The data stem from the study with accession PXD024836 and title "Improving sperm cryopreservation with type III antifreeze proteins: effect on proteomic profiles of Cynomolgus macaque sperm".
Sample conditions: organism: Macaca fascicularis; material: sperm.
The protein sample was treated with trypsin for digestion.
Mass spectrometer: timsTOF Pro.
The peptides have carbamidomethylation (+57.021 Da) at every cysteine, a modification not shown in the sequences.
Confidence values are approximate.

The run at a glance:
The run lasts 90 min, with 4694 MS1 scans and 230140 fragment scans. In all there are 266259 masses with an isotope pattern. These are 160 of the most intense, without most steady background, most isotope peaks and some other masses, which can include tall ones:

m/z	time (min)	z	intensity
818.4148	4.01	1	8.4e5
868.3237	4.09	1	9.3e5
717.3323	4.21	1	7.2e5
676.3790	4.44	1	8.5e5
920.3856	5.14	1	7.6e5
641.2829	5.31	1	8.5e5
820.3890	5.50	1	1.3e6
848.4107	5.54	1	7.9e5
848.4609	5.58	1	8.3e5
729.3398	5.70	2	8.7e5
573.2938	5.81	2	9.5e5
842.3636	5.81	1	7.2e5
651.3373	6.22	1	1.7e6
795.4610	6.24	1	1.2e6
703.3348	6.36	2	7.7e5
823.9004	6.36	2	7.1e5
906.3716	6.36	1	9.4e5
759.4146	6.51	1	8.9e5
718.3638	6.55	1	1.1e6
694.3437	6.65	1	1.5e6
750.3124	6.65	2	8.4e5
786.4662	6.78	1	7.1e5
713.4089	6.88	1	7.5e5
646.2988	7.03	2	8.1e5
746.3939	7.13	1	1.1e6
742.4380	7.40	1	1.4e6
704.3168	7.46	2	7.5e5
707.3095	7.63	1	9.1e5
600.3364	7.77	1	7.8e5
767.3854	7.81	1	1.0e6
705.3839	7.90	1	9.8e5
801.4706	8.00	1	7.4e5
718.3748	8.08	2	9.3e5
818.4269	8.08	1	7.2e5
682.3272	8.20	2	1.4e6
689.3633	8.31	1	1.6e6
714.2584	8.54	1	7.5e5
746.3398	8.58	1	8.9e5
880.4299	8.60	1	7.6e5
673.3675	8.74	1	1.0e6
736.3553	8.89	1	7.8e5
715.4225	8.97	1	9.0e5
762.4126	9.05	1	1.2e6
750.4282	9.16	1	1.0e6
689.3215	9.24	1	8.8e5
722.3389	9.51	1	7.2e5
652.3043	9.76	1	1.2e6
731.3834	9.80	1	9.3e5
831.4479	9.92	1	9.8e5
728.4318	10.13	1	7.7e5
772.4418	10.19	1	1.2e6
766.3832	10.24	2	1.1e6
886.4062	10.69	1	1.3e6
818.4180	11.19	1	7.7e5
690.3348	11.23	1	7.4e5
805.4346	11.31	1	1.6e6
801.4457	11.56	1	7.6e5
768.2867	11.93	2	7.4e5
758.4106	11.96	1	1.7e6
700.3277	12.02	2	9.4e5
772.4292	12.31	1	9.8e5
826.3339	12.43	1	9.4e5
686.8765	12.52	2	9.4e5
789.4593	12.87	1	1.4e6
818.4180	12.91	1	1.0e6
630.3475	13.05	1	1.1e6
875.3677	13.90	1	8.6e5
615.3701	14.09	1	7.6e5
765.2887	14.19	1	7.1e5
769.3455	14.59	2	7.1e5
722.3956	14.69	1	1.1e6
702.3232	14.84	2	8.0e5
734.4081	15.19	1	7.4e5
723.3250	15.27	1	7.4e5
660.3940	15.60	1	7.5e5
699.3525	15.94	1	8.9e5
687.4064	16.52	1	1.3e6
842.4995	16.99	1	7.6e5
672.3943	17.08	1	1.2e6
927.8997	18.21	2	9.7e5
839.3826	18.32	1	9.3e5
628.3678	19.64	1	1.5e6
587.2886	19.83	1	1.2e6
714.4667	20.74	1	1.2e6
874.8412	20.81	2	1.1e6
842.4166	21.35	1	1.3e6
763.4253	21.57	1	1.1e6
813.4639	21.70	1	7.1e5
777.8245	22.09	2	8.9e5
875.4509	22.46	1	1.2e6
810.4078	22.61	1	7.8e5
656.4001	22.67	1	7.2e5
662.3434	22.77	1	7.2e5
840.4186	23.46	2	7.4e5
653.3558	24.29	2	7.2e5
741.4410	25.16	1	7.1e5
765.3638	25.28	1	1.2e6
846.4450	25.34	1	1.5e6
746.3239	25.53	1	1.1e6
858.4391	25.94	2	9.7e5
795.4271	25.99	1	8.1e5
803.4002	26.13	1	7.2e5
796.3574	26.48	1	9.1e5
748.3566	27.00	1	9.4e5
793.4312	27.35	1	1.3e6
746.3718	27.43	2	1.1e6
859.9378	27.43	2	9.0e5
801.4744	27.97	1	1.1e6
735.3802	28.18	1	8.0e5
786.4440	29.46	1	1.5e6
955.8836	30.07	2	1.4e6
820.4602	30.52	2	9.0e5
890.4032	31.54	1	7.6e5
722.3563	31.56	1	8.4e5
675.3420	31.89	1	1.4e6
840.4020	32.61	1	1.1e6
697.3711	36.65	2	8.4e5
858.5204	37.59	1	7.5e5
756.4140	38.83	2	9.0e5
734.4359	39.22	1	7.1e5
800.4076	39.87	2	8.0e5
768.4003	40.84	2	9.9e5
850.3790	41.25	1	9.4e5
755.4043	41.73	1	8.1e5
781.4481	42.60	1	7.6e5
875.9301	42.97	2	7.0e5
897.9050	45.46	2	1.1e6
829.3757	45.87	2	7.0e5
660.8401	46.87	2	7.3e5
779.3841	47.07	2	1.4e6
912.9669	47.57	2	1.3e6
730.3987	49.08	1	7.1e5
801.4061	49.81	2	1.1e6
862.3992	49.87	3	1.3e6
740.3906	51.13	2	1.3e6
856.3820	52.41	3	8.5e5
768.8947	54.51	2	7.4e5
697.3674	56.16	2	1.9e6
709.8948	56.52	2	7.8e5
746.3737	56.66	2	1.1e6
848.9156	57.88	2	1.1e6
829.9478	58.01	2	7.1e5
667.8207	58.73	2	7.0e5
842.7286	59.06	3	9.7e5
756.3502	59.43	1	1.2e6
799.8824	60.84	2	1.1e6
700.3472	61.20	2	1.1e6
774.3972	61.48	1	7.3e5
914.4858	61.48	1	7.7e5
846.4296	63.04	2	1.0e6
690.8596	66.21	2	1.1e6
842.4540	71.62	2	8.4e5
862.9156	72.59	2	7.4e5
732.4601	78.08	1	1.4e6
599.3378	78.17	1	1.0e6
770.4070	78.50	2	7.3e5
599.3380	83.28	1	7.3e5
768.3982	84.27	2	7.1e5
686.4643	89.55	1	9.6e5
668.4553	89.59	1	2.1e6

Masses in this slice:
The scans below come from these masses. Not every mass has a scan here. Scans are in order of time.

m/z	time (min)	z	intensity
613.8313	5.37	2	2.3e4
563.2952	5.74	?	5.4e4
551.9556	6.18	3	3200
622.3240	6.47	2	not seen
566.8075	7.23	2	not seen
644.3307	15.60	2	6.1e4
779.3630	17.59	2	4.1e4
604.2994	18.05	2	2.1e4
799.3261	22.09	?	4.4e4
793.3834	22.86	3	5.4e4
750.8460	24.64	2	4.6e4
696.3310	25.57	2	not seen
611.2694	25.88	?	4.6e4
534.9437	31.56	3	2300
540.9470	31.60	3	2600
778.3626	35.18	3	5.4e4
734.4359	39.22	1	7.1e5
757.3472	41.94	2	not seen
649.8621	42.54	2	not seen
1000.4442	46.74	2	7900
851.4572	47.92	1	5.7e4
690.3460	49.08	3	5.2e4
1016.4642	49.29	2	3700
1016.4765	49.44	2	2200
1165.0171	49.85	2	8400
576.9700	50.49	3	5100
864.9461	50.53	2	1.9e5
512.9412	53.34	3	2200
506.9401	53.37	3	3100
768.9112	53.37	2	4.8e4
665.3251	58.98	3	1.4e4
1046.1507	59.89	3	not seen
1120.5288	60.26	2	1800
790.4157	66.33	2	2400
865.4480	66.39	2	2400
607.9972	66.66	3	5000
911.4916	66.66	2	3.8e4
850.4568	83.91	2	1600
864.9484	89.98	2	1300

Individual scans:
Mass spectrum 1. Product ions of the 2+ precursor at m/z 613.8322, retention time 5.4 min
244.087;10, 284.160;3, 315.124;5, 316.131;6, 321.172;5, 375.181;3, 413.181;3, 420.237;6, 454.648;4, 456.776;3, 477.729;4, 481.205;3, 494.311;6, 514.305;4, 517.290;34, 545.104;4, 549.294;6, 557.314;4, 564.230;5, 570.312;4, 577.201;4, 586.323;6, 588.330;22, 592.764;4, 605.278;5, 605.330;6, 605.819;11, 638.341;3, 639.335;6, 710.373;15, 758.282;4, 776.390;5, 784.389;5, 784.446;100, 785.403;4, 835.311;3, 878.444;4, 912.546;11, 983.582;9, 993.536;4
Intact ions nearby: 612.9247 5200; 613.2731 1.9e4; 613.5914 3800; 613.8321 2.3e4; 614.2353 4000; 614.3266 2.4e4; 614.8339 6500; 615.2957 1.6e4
Suggested sequence: NEAKPVAPVSSK
Estimated confidence: 0.99
Peak labels: y3 at 321.172 | y4 at 420.237 | y5 at 517.290 | y6 at 588.330 | y8 at 784.446 | y9 at 912.546 | y9^2 at 456.776 | y10 at 983.582 | b2 at 244.087 | b3 at 315.124 | b6 at 639.335 | b7 at 710.373 | b10 at 993.536 | y6-H2O at 570.312 | precursor-NH3^2 at 605.330

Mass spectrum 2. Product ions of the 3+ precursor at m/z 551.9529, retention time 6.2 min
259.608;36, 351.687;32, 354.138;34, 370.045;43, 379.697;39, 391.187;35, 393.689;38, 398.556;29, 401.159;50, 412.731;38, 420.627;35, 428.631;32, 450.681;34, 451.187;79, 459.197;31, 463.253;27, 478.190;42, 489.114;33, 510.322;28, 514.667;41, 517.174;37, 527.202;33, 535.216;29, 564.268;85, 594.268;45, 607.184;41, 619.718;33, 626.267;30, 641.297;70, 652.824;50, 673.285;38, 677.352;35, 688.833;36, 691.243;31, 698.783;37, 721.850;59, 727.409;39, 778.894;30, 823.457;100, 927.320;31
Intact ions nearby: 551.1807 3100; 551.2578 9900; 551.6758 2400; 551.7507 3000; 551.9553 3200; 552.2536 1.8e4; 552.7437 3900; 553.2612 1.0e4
Suggested sequence: VLHHDQTPESHILK
Estimated confidence: 0.35
Runners-up: other, 0.65
Peak labels: y7 at 823.457 | y11^2 at 652.824 | b11^2 at 641.297 | b10-NH3^2 at 564.268 | b12-H2O^2 at 688.833 | internal ESH at 354.138

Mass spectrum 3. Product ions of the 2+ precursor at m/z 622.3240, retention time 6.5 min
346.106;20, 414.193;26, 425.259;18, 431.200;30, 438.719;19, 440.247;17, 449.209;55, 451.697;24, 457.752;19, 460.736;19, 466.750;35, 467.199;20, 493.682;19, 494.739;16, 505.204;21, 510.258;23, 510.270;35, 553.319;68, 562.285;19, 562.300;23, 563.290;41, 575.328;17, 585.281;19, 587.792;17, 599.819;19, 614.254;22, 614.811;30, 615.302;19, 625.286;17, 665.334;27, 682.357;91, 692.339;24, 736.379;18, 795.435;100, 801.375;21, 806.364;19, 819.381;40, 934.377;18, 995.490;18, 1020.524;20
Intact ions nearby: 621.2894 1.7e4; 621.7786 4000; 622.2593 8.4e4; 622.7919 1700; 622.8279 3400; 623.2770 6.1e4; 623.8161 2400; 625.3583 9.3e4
Suggested sequence: [Gln->pyro-Glu]-QISHLEQLHR
Estimated confidence: 0.99
Peak labels: y3 at 425.259 | y4 at 553.319 | y5 at 682.357 | y6 at 795.435 | y8^2 at 510.270 | b4 at 449.209 | b5 at 562.300 | b7 at 819.381 | b8^2 at 466.750 | y5-NH3 at 665.334 | y7-H2O^2 at 457.752 | b4-H2O at 431.200 | b7-H2O at 801.375

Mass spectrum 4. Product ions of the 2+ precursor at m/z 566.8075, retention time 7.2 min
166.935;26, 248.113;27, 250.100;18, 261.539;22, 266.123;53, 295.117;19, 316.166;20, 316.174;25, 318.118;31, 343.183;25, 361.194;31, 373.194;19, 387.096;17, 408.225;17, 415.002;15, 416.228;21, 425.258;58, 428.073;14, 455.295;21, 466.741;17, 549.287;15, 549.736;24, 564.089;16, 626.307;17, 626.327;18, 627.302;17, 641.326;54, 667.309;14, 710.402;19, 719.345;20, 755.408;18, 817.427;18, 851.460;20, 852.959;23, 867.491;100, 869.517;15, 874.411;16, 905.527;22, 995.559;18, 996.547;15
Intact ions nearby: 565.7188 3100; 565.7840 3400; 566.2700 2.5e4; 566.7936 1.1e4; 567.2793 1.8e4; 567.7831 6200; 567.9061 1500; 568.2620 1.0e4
Suggested sequence: HQLLSEHLR
Estimated confidence: 0.98
Peak labels: y3 at 425.258 | y5 at 641.326 | y7 at 867.491 | y8 at 995.559 | b2 at 266.123 | y3-NH3 at 408.225 | b2-H2O at 248.113 | b3-H2O at 361.194

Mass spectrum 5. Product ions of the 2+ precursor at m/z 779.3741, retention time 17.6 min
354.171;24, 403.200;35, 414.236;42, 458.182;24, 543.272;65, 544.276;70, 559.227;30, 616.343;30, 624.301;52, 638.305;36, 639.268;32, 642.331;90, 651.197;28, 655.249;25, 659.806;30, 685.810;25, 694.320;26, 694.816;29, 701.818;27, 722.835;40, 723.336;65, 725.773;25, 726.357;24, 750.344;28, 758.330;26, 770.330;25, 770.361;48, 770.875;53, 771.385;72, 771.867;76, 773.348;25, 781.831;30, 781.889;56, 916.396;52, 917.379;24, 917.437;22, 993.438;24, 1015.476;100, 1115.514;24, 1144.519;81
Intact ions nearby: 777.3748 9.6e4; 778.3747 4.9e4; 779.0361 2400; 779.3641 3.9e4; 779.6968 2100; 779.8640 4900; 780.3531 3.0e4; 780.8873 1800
Suggested sequence: IGDKEVEYNTSFR
Estimated confidence: 0.99
Peak labels: y5 at 624.301 | y7 at 916.396 | y8 at 1015.476 | y9 at 1144.519 | y11^2 at 694.320 | y12^2 at 722.835 | b4 at 414.236 | b5 at 543.272 | b6 at 642.331 | b7 at 771.385 | y6-NH3 at 770.330 | y11-NH3^2 at 685.810 | precursor-H2O^2 at 770.361 | precursor-NH3^2 at 770.875 | y11^2+i at 694.816 | y12^2+i at 723.336

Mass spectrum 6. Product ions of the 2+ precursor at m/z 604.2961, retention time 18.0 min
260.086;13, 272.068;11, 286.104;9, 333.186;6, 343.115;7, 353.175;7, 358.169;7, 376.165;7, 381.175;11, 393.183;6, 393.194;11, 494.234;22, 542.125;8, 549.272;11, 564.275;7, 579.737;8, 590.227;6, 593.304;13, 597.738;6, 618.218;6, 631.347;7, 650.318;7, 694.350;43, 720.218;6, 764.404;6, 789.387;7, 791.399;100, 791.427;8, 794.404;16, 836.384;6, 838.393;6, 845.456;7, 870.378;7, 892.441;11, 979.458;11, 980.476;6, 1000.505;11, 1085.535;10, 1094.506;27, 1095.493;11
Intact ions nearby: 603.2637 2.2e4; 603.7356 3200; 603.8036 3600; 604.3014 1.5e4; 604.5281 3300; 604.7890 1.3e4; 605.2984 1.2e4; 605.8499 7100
Suggested sequence: LN[Deamidated]STPTVTSMR
Estimated confidence: 0.95
Peak labels: y3 at 393.194 | y4 at 494.234 | y5 at 593.304 | y6 at 694.350 | y7 at 791.399 | y8 at 892.441 | y10 at 1094.506 | y3-NH3 at 376.165

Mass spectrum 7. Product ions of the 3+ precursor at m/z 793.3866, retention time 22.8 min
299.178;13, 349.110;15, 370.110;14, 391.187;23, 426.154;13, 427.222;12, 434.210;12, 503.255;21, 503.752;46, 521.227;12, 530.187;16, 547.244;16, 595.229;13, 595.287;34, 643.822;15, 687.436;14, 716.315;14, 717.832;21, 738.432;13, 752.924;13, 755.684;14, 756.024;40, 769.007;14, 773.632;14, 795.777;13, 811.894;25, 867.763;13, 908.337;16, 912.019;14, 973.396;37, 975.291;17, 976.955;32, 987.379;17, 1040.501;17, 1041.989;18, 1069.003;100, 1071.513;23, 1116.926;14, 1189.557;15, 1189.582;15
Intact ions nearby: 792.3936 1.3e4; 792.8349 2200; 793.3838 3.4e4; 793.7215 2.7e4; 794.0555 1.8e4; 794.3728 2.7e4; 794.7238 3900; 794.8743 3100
Suggested sequence: IQGQELSAYQAPSPPAHSGFHR
Estimated confidence: 0.90
Peak labels: y9^2 at 503.255 | y11^2 at 595.287 | y15^2 at 811.894 | y19^2 at 1040.501 | y20^2 at 1069.003 | b4 at 427.222 | b11 at 1189.582

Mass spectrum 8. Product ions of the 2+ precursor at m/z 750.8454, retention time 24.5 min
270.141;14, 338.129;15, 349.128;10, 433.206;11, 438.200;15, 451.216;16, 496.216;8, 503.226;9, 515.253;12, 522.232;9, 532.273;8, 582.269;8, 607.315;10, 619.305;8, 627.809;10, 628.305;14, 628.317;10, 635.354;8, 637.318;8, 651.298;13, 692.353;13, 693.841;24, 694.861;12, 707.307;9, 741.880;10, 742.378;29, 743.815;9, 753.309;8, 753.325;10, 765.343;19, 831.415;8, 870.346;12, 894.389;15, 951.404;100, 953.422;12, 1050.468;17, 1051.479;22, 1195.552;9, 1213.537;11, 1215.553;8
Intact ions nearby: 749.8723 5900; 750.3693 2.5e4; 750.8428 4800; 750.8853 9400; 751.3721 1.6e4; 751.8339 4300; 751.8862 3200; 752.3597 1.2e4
Suggested sequence: ISSYVGENAEFER
Estimated confidence: 0.99
Peak labels: y5 at 651.298 | y6 at 765.343 | y7 at 894.389 | y8 at 951.404 | y10 at 1213.537 | b4 at 451.216 | b6 at 607.315 | b10 at 1050.468 | y10-H2O at 1195.552 | b3-H2O at 270.141 | b4-H2O at 433.206 | b5-H2O at 532.273 | internal SSY at 338.129 | b10+i at 1051.479

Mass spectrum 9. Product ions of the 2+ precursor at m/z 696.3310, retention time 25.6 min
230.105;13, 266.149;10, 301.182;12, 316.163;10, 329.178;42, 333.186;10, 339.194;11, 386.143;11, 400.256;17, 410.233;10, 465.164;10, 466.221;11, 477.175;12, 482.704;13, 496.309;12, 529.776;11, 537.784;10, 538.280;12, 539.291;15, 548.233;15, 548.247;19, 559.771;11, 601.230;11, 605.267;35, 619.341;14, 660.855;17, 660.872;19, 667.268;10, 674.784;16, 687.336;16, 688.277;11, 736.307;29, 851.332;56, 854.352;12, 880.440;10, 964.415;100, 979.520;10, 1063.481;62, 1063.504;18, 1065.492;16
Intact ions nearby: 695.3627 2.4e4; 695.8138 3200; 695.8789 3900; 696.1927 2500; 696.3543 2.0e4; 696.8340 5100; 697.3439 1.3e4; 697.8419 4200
Suggested sequence: TGAVVIDMGT[Dehydrated]GTCK
Estimated confidence: 0.20
Runners-up: TGAVVIDMGTGT[Dehydrated]CK, 0.20; other, 0.60
Localization is not certain.
Peak labels (best match): y5 at 548.247 | y6 at 605.267 | y7 at 736.307 | y8 at 851.332 | y9 at 964.415 | y10 at 1063.481 | b4 at 329.178 | b5-H2O at 410.233 | a4 at 301.182

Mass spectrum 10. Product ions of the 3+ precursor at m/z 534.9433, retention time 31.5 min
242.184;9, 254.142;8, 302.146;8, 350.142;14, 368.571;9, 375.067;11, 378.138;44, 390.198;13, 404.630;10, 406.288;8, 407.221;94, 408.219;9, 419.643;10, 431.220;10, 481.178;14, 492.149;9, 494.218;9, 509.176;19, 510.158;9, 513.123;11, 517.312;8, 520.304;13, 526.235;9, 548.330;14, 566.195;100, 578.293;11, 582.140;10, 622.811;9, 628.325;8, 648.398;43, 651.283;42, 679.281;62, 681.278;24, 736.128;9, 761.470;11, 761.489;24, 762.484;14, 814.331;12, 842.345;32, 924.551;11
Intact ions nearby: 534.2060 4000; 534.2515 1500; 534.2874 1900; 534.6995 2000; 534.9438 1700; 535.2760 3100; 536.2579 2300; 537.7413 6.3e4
Suggested sequence: [Glu->pyro-Glu]-EEHMGIYILKPYK
Estimated confidence: 0.70
Runners-up: other, 0.30
Peak labels: y3 at 407.221 | y5 at 648.398 | y6 at 761.489 | y7 at 924.551 | b3 at 378.138 | b4 at 509.176 | b5 at 566.195 | b6 at 679.281 | b7 at 842.345 | y3-NH3 at 390.198 | y4-H2O at 517.312 | a3 at 350.142 | a6 at 651.283 | internal LK at 242.184

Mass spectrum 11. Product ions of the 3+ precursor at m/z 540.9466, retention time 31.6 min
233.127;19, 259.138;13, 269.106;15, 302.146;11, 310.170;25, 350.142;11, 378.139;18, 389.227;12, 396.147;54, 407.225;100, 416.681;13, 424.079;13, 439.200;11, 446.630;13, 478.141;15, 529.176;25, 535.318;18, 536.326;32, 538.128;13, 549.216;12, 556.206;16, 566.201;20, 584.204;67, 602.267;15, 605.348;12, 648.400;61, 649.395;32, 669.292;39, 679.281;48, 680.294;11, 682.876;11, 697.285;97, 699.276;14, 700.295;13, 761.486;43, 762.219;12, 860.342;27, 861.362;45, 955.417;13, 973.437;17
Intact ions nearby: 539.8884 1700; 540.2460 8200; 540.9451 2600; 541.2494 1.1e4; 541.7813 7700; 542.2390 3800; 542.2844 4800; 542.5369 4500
Suggested sequence: EEHMGIYILKPYK
Estimated confidence: 0.99
Peak labels: y2 at 310.170 | y3 at 407.225 | y4 at 535.318 | y5 at 648.400 | y6 at 761.486 | b3 at 396.147 | b5 at 584.204 | b6 at 697.285 | b7 at 860.342 | b8 at 973.437 | b3-H2O at 378.139 | b5-H2O at 566.201 | b6-H2O at 679.281 | b8-H2O at 955.417 | a6 at 669.292 | internal HM at 269.106

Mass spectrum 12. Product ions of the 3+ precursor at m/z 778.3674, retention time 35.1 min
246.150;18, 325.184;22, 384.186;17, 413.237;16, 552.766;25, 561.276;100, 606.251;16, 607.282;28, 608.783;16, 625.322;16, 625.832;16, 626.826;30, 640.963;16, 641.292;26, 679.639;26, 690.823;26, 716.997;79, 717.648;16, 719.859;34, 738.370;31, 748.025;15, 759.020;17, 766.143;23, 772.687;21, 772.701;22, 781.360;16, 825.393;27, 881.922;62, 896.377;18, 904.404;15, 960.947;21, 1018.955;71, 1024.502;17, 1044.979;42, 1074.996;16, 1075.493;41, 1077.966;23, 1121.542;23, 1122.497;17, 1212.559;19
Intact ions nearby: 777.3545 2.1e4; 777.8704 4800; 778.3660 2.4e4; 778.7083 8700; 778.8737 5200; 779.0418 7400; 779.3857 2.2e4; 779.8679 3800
Suggested sequence: ALLDCAHDSTKPAQSSLYEAR
Estimated confidence: 0.90
Peak labels: y2 at 246.150 | y6 at 738.370 | y7 at 825.393 | y9 at 1024.502 | y10 at 1121.542 | y10^2 at 561.276 | y11^2 at 625.322 | y17^2 at 960.947 | y19^2 at 1074.996 | y19^3 at 716.997 | b4 at 413.237 | b7 at 781.360 | b8 at 896.377 | b11 at 1212.559 | b13^2 at 690.823 | y10-NH3^2 at 552.766 | precursor-NH3^3 at 772.701 | internal PAQS at 384.186

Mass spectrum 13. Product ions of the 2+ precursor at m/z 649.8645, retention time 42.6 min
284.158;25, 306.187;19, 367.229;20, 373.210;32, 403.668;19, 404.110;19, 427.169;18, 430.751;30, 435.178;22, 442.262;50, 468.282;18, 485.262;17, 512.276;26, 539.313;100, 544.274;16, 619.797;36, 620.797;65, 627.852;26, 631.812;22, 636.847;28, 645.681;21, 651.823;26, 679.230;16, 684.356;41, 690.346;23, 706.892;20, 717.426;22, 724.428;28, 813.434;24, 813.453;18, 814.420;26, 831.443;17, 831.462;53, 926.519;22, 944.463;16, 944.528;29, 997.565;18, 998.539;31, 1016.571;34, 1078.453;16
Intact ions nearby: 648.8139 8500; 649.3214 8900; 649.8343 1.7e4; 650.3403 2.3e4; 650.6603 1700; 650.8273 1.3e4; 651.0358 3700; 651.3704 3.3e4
Suggested sequence: no peptide assigned

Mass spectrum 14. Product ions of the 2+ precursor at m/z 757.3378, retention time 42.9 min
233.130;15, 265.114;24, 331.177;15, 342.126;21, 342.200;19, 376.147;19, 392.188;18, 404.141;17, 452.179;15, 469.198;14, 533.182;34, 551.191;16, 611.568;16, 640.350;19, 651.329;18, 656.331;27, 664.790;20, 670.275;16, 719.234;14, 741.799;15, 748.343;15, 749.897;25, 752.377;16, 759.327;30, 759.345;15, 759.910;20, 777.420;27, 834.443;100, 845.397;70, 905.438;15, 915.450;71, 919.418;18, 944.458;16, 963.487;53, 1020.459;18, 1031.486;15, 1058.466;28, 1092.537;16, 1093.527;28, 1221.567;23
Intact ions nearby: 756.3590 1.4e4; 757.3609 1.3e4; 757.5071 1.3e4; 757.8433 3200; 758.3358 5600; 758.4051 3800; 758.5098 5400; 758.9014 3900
Suggested sequence: EYEEEGPWAIYK
Estimated confidence: 0.90
Peak labels: y6 at 777.420 | y7 at 834.443 | y8 at 963.487 | y9 at 1092.537 | y10 at 1221.567 | b4 at 551.191 | b3-H2O at 404.141 | b4-H2O at 533.182 | b6-H2O at 719.234 | a2 at 265.114 | precursor-H2O^2 at 748.343

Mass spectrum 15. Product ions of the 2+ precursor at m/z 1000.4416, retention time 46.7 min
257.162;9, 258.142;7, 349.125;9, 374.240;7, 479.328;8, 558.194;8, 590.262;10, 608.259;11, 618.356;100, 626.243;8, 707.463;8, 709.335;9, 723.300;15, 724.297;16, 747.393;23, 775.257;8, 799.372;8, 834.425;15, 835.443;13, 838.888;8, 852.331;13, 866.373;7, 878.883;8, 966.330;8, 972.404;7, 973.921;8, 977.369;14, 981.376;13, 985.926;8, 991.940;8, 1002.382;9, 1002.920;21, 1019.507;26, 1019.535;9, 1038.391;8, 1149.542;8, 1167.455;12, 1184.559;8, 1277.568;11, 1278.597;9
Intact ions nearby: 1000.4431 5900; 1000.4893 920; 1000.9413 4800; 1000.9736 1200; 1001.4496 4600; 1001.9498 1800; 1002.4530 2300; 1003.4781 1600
Suggested sequence: SLFMEDEEGQSEPFVQK
Estimated confidence: 0.99
Peak labels: y3 at 374.240 | y5 at 618.356 | y6 at 747.393 | y7 at 834.425 | y9 at 1019.507 | y11 at 1277.568 | b5 at 608.259 | b6 at 723.300 | b7 at 852.331 | b8 at 981.376 | b9 at 1038.391 | y2-NH3 at 258.142 | b5-H2O at 590.262 | precursor-NH3^2 at 991.940

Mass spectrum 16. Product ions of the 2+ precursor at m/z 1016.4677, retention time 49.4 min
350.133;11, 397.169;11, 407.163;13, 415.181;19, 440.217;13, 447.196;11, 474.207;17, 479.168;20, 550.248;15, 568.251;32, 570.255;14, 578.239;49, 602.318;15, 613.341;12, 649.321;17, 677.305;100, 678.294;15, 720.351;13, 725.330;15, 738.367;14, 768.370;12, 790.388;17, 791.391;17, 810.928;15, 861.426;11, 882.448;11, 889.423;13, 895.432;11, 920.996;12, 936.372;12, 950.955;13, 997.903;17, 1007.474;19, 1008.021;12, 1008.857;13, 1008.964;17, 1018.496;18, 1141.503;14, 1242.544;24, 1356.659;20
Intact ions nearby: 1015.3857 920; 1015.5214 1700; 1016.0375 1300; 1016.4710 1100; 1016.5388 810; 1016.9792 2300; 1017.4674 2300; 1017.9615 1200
Suggested sequence: VEDAYVLTCNVSLEYEK
Estimated confidence: 0.90
Peak labels: y4 at 568.251 | y6 at 768.370 | y9 at 1141.503 | y10 at 1242.544 | b4 at 415.181 | b5 at 578.239 | b6 at 677.305 | b7 at 790.388 | y4-H2O at 550.248 | b4-H2O at 397.169 | precursor-H2O^2 at 1007.474 | internal DAY at 350.133 | internal EDAY at 479.168 | b7+i at 791.391

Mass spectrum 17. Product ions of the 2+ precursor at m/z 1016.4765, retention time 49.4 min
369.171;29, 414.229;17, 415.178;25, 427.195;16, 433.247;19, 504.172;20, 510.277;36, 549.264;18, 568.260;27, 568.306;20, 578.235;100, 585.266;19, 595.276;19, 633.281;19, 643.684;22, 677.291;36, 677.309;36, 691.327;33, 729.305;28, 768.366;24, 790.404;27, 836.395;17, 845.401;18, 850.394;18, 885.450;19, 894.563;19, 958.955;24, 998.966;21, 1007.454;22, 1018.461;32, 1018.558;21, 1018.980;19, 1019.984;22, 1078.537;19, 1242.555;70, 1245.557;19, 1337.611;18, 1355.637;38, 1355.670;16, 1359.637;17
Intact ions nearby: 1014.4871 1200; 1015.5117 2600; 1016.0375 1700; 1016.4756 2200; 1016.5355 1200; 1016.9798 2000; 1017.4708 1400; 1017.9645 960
The same precursor as scan 16 and at about the same time. Shared peaks include that scan's b4, b5, b6, b7, y4, y6 and y10.
Suggested sequence: VEDAYVLTCNVSLEYEK
Estimated confidence: 0.90
Peak labels: y4 at 568.260 | y6 at 768.366 | y10 at 1242.555 | y11 at 1355.637 | b4 at 415.178 | b5 at 578.235 | b6 at 677.309 | b7 at 790.404 | y7-NH3 at 850.394 | y11-H2O at 1337.611 | y14-NH3^2 at 836.395 | precursor-H2O^2 at 1007.454 | internal NVSL at 414.229

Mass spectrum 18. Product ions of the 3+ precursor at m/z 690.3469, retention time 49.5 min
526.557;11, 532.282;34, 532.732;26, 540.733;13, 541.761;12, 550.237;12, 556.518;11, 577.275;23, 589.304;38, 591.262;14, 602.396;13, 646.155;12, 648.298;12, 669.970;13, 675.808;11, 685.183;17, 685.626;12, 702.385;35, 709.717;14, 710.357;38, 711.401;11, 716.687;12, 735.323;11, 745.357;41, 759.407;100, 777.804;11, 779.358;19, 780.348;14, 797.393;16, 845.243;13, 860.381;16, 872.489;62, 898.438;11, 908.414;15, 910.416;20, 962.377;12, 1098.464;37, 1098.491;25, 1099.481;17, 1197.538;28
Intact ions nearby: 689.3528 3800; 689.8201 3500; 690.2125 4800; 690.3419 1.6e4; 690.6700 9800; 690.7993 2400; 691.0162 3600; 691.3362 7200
Suggested sequence: RSEFGAPIKFSDQNASSVK isolated at M+1
Estimated confidence: 0.35
Runners-up: other, 0.65
Peak labels: y10^2 at 541.761 | b5 at 577.275 | b6 at 648.298 | b7 at 745.357

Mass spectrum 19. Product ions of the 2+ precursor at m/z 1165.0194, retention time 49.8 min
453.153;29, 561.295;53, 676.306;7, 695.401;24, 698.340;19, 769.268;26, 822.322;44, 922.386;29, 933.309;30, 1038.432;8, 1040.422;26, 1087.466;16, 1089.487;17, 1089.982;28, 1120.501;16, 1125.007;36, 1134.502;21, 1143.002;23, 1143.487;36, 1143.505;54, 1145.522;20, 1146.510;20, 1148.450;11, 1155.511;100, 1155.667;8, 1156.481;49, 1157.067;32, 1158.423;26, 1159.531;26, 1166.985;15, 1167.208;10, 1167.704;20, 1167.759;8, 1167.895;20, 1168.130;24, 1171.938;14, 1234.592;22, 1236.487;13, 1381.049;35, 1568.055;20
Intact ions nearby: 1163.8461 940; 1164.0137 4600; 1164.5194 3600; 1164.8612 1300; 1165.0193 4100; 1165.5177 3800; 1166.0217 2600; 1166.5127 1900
Suggested sequence: no reliable match

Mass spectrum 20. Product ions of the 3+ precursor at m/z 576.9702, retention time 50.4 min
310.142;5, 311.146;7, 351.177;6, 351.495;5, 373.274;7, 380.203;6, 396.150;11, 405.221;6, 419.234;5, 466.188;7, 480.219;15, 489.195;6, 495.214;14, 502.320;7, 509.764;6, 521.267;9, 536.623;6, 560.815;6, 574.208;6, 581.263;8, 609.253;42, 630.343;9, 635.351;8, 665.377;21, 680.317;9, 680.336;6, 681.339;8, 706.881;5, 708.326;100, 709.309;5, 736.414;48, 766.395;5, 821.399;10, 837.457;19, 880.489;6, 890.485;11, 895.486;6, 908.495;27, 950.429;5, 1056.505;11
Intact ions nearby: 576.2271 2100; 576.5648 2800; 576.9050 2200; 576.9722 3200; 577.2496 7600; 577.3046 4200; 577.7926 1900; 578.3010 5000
Suggested sequence: NVHEEVIATAYEIIK
Estimated confidence: 0.99
Peak labels: y3 at 373.274 | y4 at 502.320 | y5 at 665.377 | y6 at 736.414 | y7 at 837.457 | y7^2 at 419.234 | y8 at 908.495 | b3 at 351.177 | b4 at 480.219 | b5 at 609.253 | b6 at 708.326 | b7 at 821.399 | y8-H2O at 890.485 | a5 at 581.263 | internal VHEE at 495.214

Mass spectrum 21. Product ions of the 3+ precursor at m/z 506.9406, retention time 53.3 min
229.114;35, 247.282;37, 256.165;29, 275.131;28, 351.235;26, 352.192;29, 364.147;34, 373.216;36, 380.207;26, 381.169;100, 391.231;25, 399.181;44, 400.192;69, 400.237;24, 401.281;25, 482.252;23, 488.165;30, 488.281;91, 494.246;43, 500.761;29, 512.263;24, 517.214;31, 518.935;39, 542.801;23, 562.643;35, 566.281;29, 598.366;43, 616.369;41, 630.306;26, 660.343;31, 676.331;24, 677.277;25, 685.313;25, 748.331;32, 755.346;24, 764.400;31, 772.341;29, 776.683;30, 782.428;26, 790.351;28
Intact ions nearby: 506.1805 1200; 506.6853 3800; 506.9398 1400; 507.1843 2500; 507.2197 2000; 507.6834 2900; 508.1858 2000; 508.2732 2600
Suggested sequence: DLT[Dehydrated]SIYDIKPFPK
Estimated confidence: 0.40
Runners-up: DLTS[Dehydrated]IYDIKPFPK, 0.25; DLTSIYD[Dehydrated]IKPFPK, 0.15; other, 0.20
Localization is not certain.
Peak labels (best match): y3 at 391.231 | y4 at 488.281 | y5 at 616.369 | b2 at 229.114 | b4 at 399.181 | b5 at 512.263 | b7 at 790.351 | y3-H2O at 373.216 | b4-H2O at 381.169 | b5-H2O at 494.246 | b7-H2O at 772.341

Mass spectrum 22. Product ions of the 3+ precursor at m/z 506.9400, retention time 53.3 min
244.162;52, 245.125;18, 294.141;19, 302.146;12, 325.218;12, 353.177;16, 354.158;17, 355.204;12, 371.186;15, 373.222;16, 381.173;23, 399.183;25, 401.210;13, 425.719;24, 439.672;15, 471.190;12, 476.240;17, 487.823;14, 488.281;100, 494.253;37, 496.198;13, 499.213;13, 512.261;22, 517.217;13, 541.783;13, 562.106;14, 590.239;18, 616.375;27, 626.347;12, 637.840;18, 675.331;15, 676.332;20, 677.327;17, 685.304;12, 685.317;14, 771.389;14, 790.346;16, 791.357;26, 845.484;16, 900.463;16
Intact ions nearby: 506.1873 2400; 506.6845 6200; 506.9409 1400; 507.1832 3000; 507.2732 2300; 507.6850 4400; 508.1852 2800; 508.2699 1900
Suggested sequence: DLT[Dehydrated]SIYDIKPFPK
Estimated confidence: 0.20
Runners-up: D[Dehydrated]LTSIYDIKPFPK, 0.15; other, 0.65
Localization is not certain.
Peak labels (best match): y2 at 244.162 | y4 at 488.281 | y5 at 616.375 | b4 at 399.183 | b5 at 512.261 | b6 at 675.331 | b7 at 790.346 | y3-H2O at 373.222 | b3-H2O at 294.141 | b4-H2O at 381.173 | b5-H2O at 494.253 | a4 at 371.186

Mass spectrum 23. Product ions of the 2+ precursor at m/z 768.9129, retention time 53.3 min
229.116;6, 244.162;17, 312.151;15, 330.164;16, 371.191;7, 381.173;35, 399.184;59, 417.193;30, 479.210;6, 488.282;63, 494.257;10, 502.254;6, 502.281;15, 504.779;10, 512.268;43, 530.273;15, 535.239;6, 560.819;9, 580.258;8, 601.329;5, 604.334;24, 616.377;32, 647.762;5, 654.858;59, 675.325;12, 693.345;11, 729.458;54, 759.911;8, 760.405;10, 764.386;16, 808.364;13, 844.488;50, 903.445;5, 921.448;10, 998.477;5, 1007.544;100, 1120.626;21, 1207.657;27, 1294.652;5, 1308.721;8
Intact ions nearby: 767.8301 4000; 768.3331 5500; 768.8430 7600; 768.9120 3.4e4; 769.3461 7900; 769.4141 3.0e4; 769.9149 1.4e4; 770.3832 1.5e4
Suggested sequence: DLTSIYDIKPFPK
Estimated confidence: 0.99
Peak labels: y2 at 244.162 | y4 at 488.282 | y5 at 616.377 | y6 at 729.458 | y7 at 844.488 | y8 at 1007.544 | y9 at 1120.626 | y9^2 at 560.819 | y10 at 1207.657 | y10^2 at 604.334 | y11 at 1308.721 | y11^2 at 654.858 | b2 at 229.116 | b3 at 330.164 | b4 at 417.193 | b5 at 530.273 | b6 at 693.345 | b7 at 808.364 | b8 at 921.448 | b3-H2O at 312.151 | b4-H2O at 399.184 | b5-H2O at 512.268 | b6-H2O at 675.325 | b8-H2O at 903.445 | a5 at 502.281 | precursor-H2O^2 at 759.911 | precursor-NH3^2 at 760.405 | internal SIYD at 479.210

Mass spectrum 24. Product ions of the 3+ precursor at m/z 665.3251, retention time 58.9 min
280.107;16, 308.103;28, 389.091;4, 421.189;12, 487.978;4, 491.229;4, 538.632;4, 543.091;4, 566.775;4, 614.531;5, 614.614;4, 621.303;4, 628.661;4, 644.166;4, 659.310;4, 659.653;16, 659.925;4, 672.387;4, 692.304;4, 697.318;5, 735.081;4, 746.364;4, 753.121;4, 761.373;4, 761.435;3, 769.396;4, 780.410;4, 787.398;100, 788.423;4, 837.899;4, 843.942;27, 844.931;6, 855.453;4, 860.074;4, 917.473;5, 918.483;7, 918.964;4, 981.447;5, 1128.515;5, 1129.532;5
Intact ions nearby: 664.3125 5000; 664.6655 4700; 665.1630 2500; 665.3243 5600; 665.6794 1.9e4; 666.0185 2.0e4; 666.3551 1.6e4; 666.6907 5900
Suggested sequence: CFIPSRPEEVGEFWLK
Estimated confidence: 0.90
Peak labels: y13^2 at 787.398 | y14^2 at 843.942 | y15^2 at 917.473 | b2 at 308.103 | b3 at 421.189 | b6 at 761.373 | a2 at 280.107 | precursor-NH3^3 at 659.653

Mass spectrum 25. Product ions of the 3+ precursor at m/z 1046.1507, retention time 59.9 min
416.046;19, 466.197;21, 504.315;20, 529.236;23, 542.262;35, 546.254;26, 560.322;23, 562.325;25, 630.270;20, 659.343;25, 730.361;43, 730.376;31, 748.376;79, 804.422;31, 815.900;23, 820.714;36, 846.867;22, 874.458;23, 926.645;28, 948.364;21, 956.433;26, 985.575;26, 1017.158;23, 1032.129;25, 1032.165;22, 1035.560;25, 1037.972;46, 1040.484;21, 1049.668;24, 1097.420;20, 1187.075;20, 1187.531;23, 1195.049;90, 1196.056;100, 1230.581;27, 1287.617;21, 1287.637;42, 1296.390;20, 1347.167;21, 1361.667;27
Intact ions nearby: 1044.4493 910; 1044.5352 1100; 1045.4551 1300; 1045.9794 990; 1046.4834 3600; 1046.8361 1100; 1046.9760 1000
Suggested sequence: SEVTFLAPVTRPDK[Carbamyl]VVCVGMNYADHCK
Estimated confidence: 0.35
Runners-up: other, 0.65
Peak labels: y5 at 630.270 | y20^2 at 1195.049 | y21^2 at 1230.581 | y26^3 at 1017.158 | b7 at 748.376 | b24^2 at 1347.167 | y17-NH3^2 at 1037.972 | b5-H2O at 546.254 | b6-H2O at 659.343 | b7-H2O at 730.376 | precursor-NH3^3 at 1040.484

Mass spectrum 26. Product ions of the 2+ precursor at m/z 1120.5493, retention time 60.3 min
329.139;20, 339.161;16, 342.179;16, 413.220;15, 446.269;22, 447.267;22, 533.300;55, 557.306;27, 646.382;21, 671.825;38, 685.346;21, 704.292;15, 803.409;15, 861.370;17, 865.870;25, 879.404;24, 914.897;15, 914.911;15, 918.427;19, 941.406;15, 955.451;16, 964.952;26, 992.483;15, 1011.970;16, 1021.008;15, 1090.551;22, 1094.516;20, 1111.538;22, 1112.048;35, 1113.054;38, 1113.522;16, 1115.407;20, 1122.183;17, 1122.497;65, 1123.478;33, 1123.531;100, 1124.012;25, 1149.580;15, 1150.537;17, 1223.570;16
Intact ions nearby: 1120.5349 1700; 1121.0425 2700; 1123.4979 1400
Suggested sequence: LSLQNCYLTGAGCGVLSGTLR
Estimated confidence: 0.90
Peak labels: y4 at 446.269 | y5 at 533.300 | y6 at 646.382 | y11 at 1090.551 | b7 at 879.404 | b8 at 992.483 | b10 at 1150.537 | y18-NH3^2 at 955.451 | y19-NH3^2 at 1011.970 | b7-H2O at 861.370 | precursor-H2O^2 at 1111.538 | precursor-NH3^2 at 1112.048

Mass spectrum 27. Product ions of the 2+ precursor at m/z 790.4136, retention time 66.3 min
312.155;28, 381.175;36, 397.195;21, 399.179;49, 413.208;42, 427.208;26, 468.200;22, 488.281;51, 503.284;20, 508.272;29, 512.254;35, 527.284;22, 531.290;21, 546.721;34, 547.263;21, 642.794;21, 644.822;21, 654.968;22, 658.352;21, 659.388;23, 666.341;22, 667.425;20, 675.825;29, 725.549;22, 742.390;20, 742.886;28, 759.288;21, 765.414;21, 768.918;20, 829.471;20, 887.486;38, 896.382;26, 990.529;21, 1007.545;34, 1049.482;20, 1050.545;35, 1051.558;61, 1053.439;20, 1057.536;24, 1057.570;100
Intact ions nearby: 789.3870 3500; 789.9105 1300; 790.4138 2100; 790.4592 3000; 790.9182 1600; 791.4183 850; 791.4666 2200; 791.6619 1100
Suggested sequence: DLTSIYDIK[Carbamyl]PFPK
Estimated confidence: 0.35
Runners-up: other, 0.65
Peak labels: y4 at 488.281 | y5 at 659.388 | y7 at 887.486 | y8 at 1050.545 | b3-H2O at 312.155

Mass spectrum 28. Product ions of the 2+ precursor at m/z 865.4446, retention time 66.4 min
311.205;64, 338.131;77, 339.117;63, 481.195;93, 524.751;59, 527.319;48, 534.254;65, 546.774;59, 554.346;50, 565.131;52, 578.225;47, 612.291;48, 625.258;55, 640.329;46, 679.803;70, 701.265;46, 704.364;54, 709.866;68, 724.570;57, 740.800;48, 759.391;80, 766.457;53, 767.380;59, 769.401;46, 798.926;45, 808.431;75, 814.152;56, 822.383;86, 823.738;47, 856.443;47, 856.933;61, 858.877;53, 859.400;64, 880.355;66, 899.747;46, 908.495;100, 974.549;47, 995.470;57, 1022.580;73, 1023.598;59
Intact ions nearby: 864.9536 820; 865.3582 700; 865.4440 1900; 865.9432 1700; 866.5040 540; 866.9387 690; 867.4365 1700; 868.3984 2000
Suggested sequence: unidentified

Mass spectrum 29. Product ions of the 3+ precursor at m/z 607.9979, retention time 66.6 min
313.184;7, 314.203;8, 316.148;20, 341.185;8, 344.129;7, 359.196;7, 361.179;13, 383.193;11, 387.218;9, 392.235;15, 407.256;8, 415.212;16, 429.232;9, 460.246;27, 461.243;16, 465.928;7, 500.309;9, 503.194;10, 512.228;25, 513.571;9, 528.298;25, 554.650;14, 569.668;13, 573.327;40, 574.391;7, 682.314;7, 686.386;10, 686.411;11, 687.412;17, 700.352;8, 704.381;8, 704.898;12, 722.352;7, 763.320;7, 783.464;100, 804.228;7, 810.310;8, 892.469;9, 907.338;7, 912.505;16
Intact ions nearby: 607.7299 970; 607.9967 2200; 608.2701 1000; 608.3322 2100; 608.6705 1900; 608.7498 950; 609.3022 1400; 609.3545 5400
Suggested sequence: TVDVLPEGVEPLLVEGR
Estimated confidence: 0.99
Peak labels: y3 at 361.179 | y4 at 460.246 | y5 at 573.327 | y6 at 686.411 | y7 at 783.464 | y7^2 at 392.235 | y8 at 912.505 | y13^2 at 704.381 | b3 at 316.148 | b4 at 415.212 | b5 at 528.298 | b9-H2O at 892.469 | a4 at 387.218 | internal PEGVE at 512.228

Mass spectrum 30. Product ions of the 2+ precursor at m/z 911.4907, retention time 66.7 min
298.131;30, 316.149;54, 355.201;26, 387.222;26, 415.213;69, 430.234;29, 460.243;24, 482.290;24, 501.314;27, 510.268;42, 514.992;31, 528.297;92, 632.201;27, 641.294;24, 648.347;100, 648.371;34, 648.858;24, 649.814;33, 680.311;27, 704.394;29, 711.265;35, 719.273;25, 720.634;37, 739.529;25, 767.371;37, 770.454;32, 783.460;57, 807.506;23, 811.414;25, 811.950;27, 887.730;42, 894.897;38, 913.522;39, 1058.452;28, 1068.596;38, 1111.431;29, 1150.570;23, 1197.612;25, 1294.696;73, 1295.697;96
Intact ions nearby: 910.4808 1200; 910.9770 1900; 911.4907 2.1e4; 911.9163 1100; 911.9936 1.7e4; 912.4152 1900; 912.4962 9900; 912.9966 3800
The same neutral mass as scan 29, at another charge and at about the same time. Shared peaks include that scan's b3, b4, b5, y4, y7 and y13^2.
Suggested sequence: TVDVLPEGVEPLLVEGR
Estimated confidence: 0.90
Peak labels: y4 at 460.243 | y7 at 783.460 | y10 at 1068.596 | y12 at 1294.696 | y13^2 at 704.394 | b3 at 316.149 | b4 at 415.213 | b5 at 528.297 | b8 at 811.414 | a4 at 387.222 | y12+i at 1295.697

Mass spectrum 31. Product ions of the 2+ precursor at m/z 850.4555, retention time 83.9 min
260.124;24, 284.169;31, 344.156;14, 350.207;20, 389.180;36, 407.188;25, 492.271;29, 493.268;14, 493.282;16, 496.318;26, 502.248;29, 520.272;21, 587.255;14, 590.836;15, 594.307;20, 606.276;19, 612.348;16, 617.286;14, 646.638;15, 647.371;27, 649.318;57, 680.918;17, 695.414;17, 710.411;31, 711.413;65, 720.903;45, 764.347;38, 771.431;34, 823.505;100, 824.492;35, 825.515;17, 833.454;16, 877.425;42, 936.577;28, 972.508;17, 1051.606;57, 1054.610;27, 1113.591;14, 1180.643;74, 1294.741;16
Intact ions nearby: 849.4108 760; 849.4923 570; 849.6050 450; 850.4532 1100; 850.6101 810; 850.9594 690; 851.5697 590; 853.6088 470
Suggested sequence: SATFLEDIIVDLVHK
Estimated confidence: 0.99
Peak labels: y2 at 284.169 | y4 at 496.318 | y6 at 710.411 | y7 at 823.505 | y8 at 936.577 | y9 at 1051.606 | y10 at 1180.643 | y10^2 at 590.836 | y11^2 at 647.371 | y12^2 at 720.903 | y13^2 at 771.431 | b3 at 260.124 | b4 at 407.188 | b5 at 520.272 | b6 at 649.318 | b7 at 764.347 | b8 at 877.425 | b4-H2O at 389.180 | b9-H2O at 972.508

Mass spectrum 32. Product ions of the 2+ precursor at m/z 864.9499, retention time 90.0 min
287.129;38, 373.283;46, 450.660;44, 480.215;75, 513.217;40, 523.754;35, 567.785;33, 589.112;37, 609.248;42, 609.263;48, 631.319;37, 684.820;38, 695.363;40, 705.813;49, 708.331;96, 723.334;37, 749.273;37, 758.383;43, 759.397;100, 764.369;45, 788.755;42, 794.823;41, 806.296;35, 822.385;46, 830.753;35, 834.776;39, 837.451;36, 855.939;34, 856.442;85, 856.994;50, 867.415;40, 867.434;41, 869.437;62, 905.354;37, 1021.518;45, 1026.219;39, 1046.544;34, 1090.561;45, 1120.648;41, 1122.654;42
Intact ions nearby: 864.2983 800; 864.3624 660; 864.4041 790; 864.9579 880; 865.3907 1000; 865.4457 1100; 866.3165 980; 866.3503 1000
The same neutral mass as scan 20, in a different charge state, but 40 min later. The peaks in common include that scan's b4, b5, b6 and y3.
Suggested sequence: NVHEEVIATAYEIIK
Estimated confidence: 0.90
Peak labels: y3 at 373.283 | y10 at 1120.648 | b4 at 480.215 | b5 at 609.263 | b6 at 708.331 | b10-H2O at 1046.544 | precursor-NH3^2 at 856.442

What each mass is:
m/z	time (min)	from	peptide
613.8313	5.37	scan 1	NEAKPVAPVSSK
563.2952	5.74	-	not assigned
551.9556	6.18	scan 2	VLHHDQTPESHILK (only a guess)
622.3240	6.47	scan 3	[Gln->pyro-Glu]-QISHLEQLHR
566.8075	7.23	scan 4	HQLLSEHLR
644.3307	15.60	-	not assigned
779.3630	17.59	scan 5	IGDKEVEYNTSFR
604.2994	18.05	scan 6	LN[Deamidated]STPTVTSMR
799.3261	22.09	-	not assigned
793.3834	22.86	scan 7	IQGQELSAYQAPSPPAHSGFHR
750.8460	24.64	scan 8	ISSYVGENAEFER
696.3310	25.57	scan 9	TGAVVIDMGT[Dehydrated]GTCK (only a guess)
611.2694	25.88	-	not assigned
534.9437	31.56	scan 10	[Glu->pyro-Glu]-EEHMGIYILKPYK (uncertain)
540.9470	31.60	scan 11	EEHMGIYILKPYK
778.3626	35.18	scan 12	ALLDCAHDSTKPAQSSLYEAR
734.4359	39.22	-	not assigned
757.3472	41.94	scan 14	EYEEEGPWAIYK
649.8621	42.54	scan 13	not assigned
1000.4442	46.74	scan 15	SLFMEDEEGQSEPFVQK
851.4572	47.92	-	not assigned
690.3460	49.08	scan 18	RSEFGAPIKFSDQNASSVK isolated at M+1 (only a guess)
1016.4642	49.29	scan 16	VEDAYVLTCNVSLEYEK
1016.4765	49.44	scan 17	VEDAYVLTCNVSLEYEK
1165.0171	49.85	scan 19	not assigned
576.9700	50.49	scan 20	NVHEEVIATAYEIIK
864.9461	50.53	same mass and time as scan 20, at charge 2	NVHEEVIATAYEIIK
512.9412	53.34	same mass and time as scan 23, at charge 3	DLTSIYDIKPFPK
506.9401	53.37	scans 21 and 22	DLT[Dehydrated]SIYDIKPFPK (only a guess)
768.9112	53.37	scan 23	DLTSIYDIKPFPK
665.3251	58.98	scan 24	CFIPSRPEEVGEFWLK
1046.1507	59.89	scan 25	SEVTFLAPVTRPDK[Carbamyl]VVCVGMNYADHCK (only a guess)
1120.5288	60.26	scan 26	LSLQNCYLTGAGCGVLSGTLR
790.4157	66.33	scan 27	DLTSIYDIK[Carbamyl]PFPK (only a guess)
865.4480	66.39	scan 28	not assigned
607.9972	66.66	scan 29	TVDVLPEGVEPLLVEGR
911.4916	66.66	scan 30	TVDVLPEGVEPLLVEGR
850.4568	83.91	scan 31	SATFLEDIIVDLVHK
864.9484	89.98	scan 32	NVHEEVIATAYEIIK